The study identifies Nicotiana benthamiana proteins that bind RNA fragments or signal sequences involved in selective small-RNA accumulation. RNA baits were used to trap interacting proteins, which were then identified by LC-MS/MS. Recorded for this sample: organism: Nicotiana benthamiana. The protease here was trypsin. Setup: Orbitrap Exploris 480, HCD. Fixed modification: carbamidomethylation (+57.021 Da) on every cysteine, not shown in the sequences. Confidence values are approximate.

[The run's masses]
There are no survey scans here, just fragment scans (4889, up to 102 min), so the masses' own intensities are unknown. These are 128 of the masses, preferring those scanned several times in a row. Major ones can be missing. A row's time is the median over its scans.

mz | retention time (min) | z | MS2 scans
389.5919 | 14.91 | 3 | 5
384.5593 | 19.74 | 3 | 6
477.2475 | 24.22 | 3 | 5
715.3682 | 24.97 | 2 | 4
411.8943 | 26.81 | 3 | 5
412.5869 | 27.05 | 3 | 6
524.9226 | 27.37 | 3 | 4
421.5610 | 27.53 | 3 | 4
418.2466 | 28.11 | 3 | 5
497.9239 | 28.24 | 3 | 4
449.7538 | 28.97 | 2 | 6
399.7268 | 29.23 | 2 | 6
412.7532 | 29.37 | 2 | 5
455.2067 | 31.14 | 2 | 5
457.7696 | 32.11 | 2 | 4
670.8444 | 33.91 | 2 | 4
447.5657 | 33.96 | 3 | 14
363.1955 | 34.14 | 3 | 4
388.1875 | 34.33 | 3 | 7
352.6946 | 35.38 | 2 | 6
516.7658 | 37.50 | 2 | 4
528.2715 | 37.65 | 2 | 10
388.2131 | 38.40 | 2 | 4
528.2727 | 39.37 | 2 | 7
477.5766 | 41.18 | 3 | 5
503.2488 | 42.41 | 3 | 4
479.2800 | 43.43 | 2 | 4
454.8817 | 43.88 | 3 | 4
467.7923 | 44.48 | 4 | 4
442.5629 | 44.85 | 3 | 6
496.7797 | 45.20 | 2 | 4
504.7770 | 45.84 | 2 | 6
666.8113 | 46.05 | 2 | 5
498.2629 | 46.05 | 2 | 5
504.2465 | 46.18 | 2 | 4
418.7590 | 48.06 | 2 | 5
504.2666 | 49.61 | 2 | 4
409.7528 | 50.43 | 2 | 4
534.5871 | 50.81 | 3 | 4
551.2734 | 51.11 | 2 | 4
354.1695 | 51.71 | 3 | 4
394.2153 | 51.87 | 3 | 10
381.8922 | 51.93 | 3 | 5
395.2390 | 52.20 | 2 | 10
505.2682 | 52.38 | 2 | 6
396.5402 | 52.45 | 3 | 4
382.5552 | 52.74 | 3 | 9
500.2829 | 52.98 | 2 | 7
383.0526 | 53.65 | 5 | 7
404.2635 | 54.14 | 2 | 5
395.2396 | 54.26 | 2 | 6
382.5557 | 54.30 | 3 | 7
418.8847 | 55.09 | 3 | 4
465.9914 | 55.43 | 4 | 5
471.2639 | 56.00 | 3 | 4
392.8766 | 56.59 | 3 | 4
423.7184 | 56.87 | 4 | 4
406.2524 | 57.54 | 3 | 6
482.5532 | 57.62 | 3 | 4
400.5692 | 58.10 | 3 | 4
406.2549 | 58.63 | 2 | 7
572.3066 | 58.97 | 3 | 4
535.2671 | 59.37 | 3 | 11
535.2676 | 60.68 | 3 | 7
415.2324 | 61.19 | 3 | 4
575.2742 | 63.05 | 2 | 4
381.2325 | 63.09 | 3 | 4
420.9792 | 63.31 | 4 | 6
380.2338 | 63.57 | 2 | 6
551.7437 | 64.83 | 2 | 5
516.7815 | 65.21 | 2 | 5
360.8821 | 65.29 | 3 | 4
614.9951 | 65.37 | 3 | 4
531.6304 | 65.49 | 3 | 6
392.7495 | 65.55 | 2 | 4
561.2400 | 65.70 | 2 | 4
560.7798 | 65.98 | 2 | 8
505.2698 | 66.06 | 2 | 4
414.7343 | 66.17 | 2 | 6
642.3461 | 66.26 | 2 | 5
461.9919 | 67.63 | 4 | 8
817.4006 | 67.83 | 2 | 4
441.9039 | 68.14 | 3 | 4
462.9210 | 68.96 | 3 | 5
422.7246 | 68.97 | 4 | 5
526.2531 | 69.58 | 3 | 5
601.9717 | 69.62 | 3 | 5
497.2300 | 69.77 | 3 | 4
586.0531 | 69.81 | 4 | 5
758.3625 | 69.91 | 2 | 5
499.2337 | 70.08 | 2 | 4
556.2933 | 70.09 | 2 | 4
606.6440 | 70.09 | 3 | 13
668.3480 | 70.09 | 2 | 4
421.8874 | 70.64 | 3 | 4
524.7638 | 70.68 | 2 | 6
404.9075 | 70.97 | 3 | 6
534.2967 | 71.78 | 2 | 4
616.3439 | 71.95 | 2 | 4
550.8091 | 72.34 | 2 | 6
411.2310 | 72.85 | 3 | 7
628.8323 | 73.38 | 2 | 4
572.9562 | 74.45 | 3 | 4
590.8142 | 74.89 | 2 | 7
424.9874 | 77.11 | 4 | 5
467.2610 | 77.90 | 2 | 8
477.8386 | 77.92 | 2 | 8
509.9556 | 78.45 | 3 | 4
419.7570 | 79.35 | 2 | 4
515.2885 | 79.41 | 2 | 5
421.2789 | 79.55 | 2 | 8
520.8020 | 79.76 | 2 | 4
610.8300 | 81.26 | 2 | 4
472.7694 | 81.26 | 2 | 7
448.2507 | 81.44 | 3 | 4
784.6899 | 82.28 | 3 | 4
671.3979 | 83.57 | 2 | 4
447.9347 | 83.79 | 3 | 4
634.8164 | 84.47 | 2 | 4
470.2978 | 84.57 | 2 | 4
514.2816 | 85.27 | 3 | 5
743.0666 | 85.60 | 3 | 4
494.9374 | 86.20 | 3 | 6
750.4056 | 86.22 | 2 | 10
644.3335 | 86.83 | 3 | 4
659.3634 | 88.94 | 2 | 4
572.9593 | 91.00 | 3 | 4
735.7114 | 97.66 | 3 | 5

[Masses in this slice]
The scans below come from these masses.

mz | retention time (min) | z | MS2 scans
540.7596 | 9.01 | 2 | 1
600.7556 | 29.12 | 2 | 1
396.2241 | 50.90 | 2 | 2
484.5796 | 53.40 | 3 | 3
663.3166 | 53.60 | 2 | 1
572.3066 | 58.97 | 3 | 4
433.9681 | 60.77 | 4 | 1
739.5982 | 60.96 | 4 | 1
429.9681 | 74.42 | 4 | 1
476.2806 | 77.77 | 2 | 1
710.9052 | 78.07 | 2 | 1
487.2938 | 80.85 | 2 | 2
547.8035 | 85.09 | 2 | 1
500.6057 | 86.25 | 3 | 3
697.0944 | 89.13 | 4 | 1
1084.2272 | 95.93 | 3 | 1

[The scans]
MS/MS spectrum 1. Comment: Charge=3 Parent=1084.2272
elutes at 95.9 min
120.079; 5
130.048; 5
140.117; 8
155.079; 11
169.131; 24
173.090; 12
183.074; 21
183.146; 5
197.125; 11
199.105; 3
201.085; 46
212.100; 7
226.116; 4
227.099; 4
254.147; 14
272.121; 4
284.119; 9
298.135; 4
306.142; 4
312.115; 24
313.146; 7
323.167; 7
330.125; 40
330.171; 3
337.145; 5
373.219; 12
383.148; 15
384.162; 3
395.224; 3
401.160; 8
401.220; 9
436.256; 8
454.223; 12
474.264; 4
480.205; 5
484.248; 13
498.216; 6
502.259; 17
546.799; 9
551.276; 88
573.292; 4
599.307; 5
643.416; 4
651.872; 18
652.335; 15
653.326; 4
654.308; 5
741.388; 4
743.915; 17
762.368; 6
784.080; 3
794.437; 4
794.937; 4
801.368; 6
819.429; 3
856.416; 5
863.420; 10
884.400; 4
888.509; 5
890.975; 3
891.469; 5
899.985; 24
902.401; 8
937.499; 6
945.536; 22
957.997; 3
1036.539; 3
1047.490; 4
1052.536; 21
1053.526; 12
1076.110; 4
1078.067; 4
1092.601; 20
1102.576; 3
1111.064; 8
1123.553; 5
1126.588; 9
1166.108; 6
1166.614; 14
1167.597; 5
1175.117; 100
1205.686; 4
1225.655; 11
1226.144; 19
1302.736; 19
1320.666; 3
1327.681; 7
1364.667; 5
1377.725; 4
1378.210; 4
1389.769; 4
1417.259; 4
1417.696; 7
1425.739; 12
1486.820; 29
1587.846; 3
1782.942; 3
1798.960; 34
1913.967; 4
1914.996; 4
Annotation:
- 643.416: y6
- 888.509: y9 +GST
- 945.536: y10 +G
- 1092.601: y11 +F
- 1205.686: y12 +I
- 1302.736: y13 +P
- 651.872: y13^2
- 1389.769: y14 +S
- 1486.820: y15 +P
- 743.915: y15^2
- 794.437: y16^2 +T
- 1798.960: y18 +PN
- 899.985: y18^2
- 1078.067: y21^2 +QLD
- 1126.588: y22^2 +P
- 1175.117: y23^2 +P
- 1327.681: y26^2 +GFT
- 1425.739: y28^2 +PV
- 201.085: b2 +EA
- 330.125: b3 +E
- 401.160: b4 +A
- 498.216: b5 +P
- 801.368: b8 +VGF
- 890.975: y18-18^2
- 891.469: y18-17^2
- 1166.108: y23-18^2
- 1166.614: y23-17^2
- 183.074: b2-18
- 312.115: b3-18
- 383.148: b4-18
- 480.205: b5-18
- 884.400: b9-18
- 173.090: a2
- 169.131: int(PV-28)
- 197.125: int(PV)
- 199.105: int(TP)
- 212.100: int(PN)
- 226.116: int(PQ)
- 254.147: int(PVG)
- 272.121: int(AEA)
- 298.135: int(EAP)
- 306.142: int(GFT)
- 313.146: int(PNT)
- 323.167: int(PPQ)
- 395.224: int(PSPI)
- 454.223: int(PQLD)
- 502.259: int(PVGFT)
- 551.276: int(PPQLD)
- 599.307: int(PVGFTP)
- 120.079: imm F
- 794.937: y16^2 isotope
Interpretation: EAEAPVGFTPPQLDPNTPSPIFGGSTGGLLRK
Estimated confidence: 0.99

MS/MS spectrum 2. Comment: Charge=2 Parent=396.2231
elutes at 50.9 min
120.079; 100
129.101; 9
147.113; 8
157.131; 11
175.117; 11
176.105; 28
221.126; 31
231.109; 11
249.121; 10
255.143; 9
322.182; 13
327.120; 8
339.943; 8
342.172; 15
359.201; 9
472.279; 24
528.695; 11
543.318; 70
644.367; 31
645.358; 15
Annotation:
- 175.117: y1 +R
- 359.201: y3 +SP
- 472.279: y4 +I
- 543.318: y5 +A
- 644.367: y6 +T
- 249.121: b2 +FT
- 255.143: y2-17
- 342.172: y3-17
- 231.109: b2-18
- 221.126: a2
- 120.079: imm F
Interpretation: FTAISPR
Estimated confidence: 0.99

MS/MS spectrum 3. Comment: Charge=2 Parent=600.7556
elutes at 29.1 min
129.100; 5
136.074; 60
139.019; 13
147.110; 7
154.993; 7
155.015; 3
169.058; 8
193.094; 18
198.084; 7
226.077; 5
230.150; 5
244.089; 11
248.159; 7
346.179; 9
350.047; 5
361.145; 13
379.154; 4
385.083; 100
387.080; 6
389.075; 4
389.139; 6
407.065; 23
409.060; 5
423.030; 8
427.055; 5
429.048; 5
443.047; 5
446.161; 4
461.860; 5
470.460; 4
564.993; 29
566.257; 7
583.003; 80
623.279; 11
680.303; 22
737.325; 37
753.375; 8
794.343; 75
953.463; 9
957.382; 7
Annotation:
- 346.179: y4
- 566.257: y6 +GY
- 623.279: y7 +G
- 680.303: y8 +G
- 737.325: y9 +G
- 794.343: y10 +G
- 244.089: b3 +EGG
- 169.058: b2-18
- 226.077: b3-18
- 389.139: b4-18
- 446.161: b5-18
- 136.074: imm Y
Interpretation: EGGYGGGGGYGGGR
Estimated confidence: 0.99

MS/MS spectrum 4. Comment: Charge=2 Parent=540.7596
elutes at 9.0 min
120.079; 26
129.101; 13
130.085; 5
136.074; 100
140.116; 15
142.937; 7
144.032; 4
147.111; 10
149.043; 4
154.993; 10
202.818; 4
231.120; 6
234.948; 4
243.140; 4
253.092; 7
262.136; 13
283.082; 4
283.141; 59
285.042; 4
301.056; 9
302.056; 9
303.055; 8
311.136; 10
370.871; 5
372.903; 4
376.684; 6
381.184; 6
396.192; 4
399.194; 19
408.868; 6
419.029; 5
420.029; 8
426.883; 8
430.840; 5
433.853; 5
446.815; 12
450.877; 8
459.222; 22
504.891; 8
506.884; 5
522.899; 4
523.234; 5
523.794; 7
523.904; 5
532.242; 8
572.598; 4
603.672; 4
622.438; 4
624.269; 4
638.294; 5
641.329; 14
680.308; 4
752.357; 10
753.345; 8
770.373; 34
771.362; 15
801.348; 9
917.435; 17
Annotation:
- 147.111: y1 +K
- 262.136: y2 +D
- 399.194: y3 +H
- 641.329: y5 +NK
- 770.373: y6 +E
- 917.435: y7 +F
- 459.222: y7^2
- 311.136: b2 +YF
- 129.101: y1-18
- 130.085: y1-17
- 381.184: y3-18
- 752.357: y6-18
- 753.345: y6-17
- 376.684: y6-18^2
- 283.141: a2
- 532.242: prec-17^2
- 243.140: int(NK)
- 253.092: int(HD)
- 120.079: imm F
- 136.074: imm Y
Interpretation: YFENKHDK
Estimated confidence: 0.99

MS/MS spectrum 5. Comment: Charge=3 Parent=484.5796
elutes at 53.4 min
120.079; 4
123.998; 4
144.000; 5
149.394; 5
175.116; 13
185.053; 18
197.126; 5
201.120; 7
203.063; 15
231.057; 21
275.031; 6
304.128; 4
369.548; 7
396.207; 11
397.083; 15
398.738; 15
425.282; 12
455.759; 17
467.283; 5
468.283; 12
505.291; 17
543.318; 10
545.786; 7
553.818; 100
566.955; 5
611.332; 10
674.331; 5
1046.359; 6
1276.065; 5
Annotation:
- 175.116: y1 +R
- 543.318: y5
- 398.738: y7^2 +PR
- 455.759: y8^2 +N
- 505.291: y9^2 +V
- 553.818: y10^2 +P
- 369.548: y10^3
- 611.332: y11^2 +D
- 231.057: b2 +DD
- 203.063: a2
- 197.126: int(PV)
Interpretation: DDDPVNPRPGTLR
Estimated confidence: 0.85
Alternative assignments: DDDPVNPRPGTIR (prob. 0.10)
The sequence fits with Ile and with Leu.

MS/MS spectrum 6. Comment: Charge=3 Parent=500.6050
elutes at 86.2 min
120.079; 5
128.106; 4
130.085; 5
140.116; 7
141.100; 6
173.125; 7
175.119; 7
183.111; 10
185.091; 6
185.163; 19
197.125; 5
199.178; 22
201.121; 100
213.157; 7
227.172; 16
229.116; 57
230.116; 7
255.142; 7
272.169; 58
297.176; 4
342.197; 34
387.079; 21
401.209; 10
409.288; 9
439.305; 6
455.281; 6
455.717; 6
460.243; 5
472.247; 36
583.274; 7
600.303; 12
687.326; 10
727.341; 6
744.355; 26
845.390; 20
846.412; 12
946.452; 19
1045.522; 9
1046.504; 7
Annotation:
- 175.119: y1 +R
- 272.169: y2 +P
- 401.209: y3 +E
- 472.247: y4 +A
- 600.303: y5 +Q
- 744.355: y7 +GS
- 946.452: y9 +TT
- 1045.522: y10 +V
- 229.116: b2 +DL
- 342.197: b3 +L
- 455.281: b4 +I
- 255.142: y2-17
- 583.274: y5-17
- 201.121: a2
- 185.163: int(IV-28)
- 199.178: int(LL-28)
- 213.157: int(IV)
- 227.172: int(LL)
Interpretation: DLLIVTTGSQAEPR
Estimated confidence: 0.99

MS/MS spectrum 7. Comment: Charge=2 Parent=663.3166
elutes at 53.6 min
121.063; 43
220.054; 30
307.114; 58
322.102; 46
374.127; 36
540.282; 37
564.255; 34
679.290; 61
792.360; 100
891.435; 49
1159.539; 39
Annotation:
- 564.255: y5
- 679.290: y6 +D
- 792.360: y7 +L
- 891.435: y8 +V
- 322.102: b3 +SSM[+15.9949]
Interpretation: SSM[+15.9949]LVLDSSNEK
Estimated confidence: 0.90

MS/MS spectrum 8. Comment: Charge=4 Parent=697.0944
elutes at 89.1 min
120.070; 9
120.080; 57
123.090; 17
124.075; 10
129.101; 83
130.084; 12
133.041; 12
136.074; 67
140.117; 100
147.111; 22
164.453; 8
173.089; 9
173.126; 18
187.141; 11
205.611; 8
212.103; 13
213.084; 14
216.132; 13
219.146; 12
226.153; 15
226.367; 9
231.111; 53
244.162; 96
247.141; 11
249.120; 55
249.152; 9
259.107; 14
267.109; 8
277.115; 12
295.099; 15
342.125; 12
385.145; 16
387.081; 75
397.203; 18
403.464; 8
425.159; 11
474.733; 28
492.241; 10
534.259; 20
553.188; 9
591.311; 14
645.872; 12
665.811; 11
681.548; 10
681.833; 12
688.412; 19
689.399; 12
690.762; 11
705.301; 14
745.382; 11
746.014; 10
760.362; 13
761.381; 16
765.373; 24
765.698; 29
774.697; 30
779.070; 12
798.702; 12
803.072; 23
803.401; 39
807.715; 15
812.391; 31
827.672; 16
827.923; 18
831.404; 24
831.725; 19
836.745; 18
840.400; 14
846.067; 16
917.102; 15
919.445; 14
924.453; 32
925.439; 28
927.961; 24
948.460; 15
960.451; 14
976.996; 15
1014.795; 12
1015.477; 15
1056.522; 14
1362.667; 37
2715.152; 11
Annotation:
- 147.111: y1 +K
- 397.203: y3 +SY
- 534.259: y4 +H
- 761.381: y6 +NL
- 924.453: y7 +Y
- 1362.667: y11
- 681.833: y11^2
- 976.996: y16^2
- 277.115: b2 +EF
- 129.101: y1-18
- 130.084: y1-17
- 259.107: b2-18
- 249.120: a2
- 492.241: int(FSKE)
- 120.080: imm F
- 136.074: imm Y
Interpretation: EFGNGTAGVVFSKEPNNLYNLHSYK
Estimated confidence: 0.90

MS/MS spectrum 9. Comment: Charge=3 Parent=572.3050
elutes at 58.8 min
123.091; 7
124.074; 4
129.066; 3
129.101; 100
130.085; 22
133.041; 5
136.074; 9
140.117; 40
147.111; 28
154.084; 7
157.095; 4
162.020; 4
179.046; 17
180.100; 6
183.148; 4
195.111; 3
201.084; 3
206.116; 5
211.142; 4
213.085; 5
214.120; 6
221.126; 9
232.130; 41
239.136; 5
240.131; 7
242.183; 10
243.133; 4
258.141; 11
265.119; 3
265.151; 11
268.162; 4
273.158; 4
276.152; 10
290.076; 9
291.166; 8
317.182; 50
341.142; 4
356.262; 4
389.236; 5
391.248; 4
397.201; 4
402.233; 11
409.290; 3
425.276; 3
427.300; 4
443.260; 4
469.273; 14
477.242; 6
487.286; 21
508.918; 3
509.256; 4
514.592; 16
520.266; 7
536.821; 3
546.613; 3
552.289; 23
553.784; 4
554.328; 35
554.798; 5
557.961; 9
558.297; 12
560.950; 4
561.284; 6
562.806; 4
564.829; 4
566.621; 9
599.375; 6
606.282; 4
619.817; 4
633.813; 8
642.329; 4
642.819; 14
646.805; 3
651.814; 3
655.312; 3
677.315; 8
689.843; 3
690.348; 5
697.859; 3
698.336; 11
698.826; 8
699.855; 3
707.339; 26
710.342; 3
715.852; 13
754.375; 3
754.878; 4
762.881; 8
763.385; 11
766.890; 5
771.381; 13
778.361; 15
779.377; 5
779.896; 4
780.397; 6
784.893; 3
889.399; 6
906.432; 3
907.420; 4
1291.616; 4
Annotation:
- 147.111: y1 +K
- 477.242: y4 +GWS
- 606.282: y5 +E
- 677.315: y6 +A
- 778.361: y7 +T
- 906.432: y8 +Q
- 129.101: b2^2 +KK
- 356.262: b3 +V
- 469.273: b8^2
- 784.893: b14^2
- 130.085: y1-17
- 889.399: y8-17
- 566.621: prec-17^3
- 341.142: int(PDQ)
Interpretation: KKVPDQLQTAEGWSK
Estimated confidence: 0.90

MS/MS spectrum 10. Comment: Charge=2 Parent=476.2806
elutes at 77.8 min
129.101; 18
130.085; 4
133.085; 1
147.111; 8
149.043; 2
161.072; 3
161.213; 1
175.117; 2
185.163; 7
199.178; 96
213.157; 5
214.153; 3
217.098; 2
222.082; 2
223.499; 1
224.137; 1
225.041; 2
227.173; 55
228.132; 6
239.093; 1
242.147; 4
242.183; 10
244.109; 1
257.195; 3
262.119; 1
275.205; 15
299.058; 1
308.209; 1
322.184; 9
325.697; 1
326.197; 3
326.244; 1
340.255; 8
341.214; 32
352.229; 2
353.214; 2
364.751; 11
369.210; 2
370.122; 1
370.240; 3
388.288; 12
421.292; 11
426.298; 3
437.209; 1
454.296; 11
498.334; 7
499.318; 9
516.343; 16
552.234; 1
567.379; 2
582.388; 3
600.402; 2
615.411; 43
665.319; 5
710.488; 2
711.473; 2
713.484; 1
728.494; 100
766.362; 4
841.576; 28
Annotation: no assignments
Interpretation: none found

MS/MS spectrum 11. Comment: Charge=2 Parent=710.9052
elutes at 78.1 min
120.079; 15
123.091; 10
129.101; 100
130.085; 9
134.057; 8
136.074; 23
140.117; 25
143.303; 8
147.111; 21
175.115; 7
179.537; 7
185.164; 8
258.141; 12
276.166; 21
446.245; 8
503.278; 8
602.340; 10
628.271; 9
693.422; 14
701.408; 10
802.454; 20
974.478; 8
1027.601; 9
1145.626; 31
Annotation:
- 147.111: y1 +K
- 503.278: y4 +QVE
- 602.340: y5 +V
- 701.408: y6 +V
- 802.454: y7 +T
- 1145.626: y10 +TEL
- 276.166: b2 +FK
- 129.101: y1-18
- 130.085: y1-17
- 258.141: y2-18
- 120.079: imm F
Interpretation: FKTELTVVQVEK
Estimated confidence: 0.99

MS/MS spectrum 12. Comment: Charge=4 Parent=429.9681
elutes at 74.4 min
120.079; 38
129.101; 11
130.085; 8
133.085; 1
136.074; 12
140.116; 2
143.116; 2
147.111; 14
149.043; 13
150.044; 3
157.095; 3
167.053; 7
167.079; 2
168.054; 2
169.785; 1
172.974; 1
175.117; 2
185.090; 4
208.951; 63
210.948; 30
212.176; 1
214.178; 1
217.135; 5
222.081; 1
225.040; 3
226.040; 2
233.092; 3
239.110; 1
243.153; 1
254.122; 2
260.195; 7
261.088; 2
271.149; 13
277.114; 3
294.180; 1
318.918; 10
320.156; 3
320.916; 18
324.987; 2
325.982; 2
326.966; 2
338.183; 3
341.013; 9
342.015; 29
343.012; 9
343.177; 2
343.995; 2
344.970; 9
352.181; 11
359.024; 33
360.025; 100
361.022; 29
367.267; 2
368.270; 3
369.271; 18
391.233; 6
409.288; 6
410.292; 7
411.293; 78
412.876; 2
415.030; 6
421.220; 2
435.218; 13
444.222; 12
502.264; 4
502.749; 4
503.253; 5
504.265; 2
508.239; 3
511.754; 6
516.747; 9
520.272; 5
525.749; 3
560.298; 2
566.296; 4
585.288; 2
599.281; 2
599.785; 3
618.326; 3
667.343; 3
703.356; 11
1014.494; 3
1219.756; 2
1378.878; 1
Annotation:
- 147.111: y1 +K
- 260.195: y2 +I
- 391.233: y3 +M
- 520.272: y4 +E
- 667.343: y5 +F
- 1014.494: y8 +PSY
- 271.149: b2 +RN
- 566.296: b5 +PPT
- 703.356: b6 +H
- 352.181: b6^2
- 444.222: b8^2 +PS
- 525.749: b9^2 +Y
- 599.281: b10^2 +F
- 129.101: y1-18
- 130.085: y1-17
- 502.264: y4-18
- 503.253: y4-17
- 254.122: b2-17
- 343.177: b6-18^2
- 435.218: b8-18^2
- 516.747: b9-18^2
- 243.153: a2
- 120.079: imm F
- 136.074: imm Y
Interpretation: RNPPTHPSYFEMIK
Estimated confidence: 0.99

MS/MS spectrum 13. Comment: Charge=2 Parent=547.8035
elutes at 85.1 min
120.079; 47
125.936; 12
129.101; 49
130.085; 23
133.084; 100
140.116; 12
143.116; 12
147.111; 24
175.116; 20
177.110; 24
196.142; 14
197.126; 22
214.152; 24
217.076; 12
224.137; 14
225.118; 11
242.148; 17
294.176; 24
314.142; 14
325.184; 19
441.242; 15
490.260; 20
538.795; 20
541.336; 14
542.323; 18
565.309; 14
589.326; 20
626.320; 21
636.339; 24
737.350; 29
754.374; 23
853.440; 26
Annotation:
- 147.111: y1 +K
- 294.176: y2 +F
- 441.242: y3 +F
- 626.320: y5 +NA
- 754.374: y6 +Q
- 853.440: y7 +V
- 242.148: b2 +QL
- 129.101: y1-18
- 130.085: y1-17
- 737.350: y6-17
- 224.137: b2-18
- 225.118: b2-17
- 636.339: b6-18
- 214.152: a2
- 538.795: prec-18^2
- 314.142: int(QNA)
- 120.079: imm F
Interpretation: QLVQNAFFK
Estimated confidence: 0.99

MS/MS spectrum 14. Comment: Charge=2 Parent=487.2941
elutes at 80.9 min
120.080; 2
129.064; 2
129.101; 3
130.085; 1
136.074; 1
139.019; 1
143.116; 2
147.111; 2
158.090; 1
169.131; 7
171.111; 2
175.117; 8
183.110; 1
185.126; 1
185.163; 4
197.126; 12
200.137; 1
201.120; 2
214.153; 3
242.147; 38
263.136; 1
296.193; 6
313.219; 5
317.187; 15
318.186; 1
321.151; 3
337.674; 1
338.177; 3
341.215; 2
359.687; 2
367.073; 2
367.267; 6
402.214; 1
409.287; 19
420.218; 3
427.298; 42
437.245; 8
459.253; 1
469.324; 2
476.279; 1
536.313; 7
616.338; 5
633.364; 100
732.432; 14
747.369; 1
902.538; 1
Annotation:
- 175.117: y1 +R
- 338.177: y2 +Y
- 437.245: y3 +V
- 536.313: y4 +V
- 633.364: y5 +P
- 317.187: y5^2
- 732.432: y6 +V
- 902.538: y8 +GI
- 129.064: b2 +AG
- 242.147: b3 +I
- 341.215: b4 +V
- 158.090: y1-17
- 321.151: y2-17
- 420.218: y3-17
- 616.338: y5-17
- 214.153: a3
- 313.219: a4
- 143.116: int(GI-28)
- 169.131: int(VP-28)
- 171.111: int(GI)
- 197.126: int(VP)
- 263.136: int(VY)
- 296.193: int(VPV)
- 459.253: int(PVVY)
- 136.074: imm Y
Interpretation: AGIVPVVYR
Estimated confidence: 0.99

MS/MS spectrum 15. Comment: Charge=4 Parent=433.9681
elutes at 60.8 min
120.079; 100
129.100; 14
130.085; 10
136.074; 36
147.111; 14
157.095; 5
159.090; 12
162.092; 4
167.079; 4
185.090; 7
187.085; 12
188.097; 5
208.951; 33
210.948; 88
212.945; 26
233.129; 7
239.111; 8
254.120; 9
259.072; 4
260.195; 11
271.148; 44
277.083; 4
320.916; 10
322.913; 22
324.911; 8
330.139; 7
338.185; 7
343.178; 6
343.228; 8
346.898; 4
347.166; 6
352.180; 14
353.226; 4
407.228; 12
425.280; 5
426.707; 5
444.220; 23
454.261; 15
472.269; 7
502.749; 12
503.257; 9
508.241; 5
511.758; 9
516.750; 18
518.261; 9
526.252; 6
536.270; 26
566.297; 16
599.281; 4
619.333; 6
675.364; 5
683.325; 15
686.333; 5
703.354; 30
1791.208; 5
Against scan 12, this peptide measures about 16.00 Da heavier. Recurring here: that scan's b2, b5, b6, b6^2, b8^2, b10^2, y1 and y2. Moved by the same mass: scan 12's y3 to 407.228, y4 to 536.270.
Annotation:
- 147.111: y1 +K
- 260.195: y2 +I
- 407.228: y3 +M[+15.9949]
- 536.270: y4 +E
- 683.325: y11^2
- 526.252: y13^3 +NP
- 271.148: b2 +RN
- 233.129: b4^2 +PP
- 566.297: b5 +T
- 703.354: b6 +H
- 352.180: b6^2
- 444.220: b8^2 +PS
- 599.281: b10^2 +YF
- 129.100: y1-18
- 130.085: y1-17
- 343.228: y3-64
- 472.269: y4-64
- 518.261: y4-18
- 619.333: y5-64
- 254.120: b2-17
- 686.333: b6-17
- 343.178: b6-18^2
- 516.750: b9-18^2
- 675.364: a6
- 157.095: int(PS-28)
- 167.079: int(PS-18)
- 185.090: int(PS)
- 239.111: int(TH)
- 259.072: int(EM[+15.9949]-18)
- 277.083: int(EM[+15.9949])
- 120.079: imm F
- 136.074: imm Y
Interpretation: RNPPTHPSYFEM[+15.9949]IK
Estimated confidence: 0.99

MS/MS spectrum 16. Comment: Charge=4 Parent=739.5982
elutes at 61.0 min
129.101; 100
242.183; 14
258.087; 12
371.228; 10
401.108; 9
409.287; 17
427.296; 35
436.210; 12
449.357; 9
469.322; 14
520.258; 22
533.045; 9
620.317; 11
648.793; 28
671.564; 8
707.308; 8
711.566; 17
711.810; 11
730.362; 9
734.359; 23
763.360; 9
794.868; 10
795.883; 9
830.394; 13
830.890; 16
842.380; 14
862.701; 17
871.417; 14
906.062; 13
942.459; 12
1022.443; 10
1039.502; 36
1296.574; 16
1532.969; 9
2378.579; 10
Annotation:
- 620.317: y6
- 734.359: y7 +N
- 871.417: y8 +H
- 436.210: y8^2
- 942.459: y9 +A
- 1039.502: y10 +P
- 520.258: y10^2
- 1296.574: y12 +PC
- 648.793: y12^2
- 763.360: y15^2 +SAA
- 842.380: y17^2 +SA
- 242.183: b2 +LK
- 371.228: b3 +E
- 1022.443: b8
- 794.868: b14^2
- 830.394: b15^2 +A
- 129.101: y1-18
- 707.308: b12-17^2
- 258.087: int(PC)
- 830.890: b15^2 isotope
Interpretation: LKEECYAQLHSASAAPCPAHNGIESSK
Estimated confidence: 0.90

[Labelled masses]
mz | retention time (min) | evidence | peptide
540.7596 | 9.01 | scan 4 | YFENKHDK
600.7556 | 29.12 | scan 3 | EGGYGGGGGYGGGR
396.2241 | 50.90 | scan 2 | FTAISPR
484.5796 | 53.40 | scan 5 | DDDPVNPRPGTLR
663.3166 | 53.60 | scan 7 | SSM[+15.9949]LVLDSSNEK
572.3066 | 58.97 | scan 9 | KKVPDQLQTAEGWSK
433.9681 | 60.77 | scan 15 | RNPPTHPSYFEM[+15.9949]IK
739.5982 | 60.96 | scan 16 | LKEECYAQLHSASAAPCPAHNGIESSK
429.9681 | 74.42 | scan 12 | RNPPTHPSYFEMIK
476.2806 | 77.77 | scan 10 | unlabelled
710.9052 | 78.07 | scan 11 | FKTELTVVQVEK
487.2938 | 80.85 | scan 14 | AGIVPVVYR
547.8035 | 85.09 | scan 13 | QLVQNAFFK
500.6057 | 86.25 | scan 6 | DLLIVTTGSQAEPR
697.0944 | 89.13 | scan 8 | EFGNGTAGVVFSKEPNNLYNLHSYK
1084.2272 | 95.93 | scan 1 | EAEAPVGFTPPQLDPNTPSPIFGGSTGGLLRK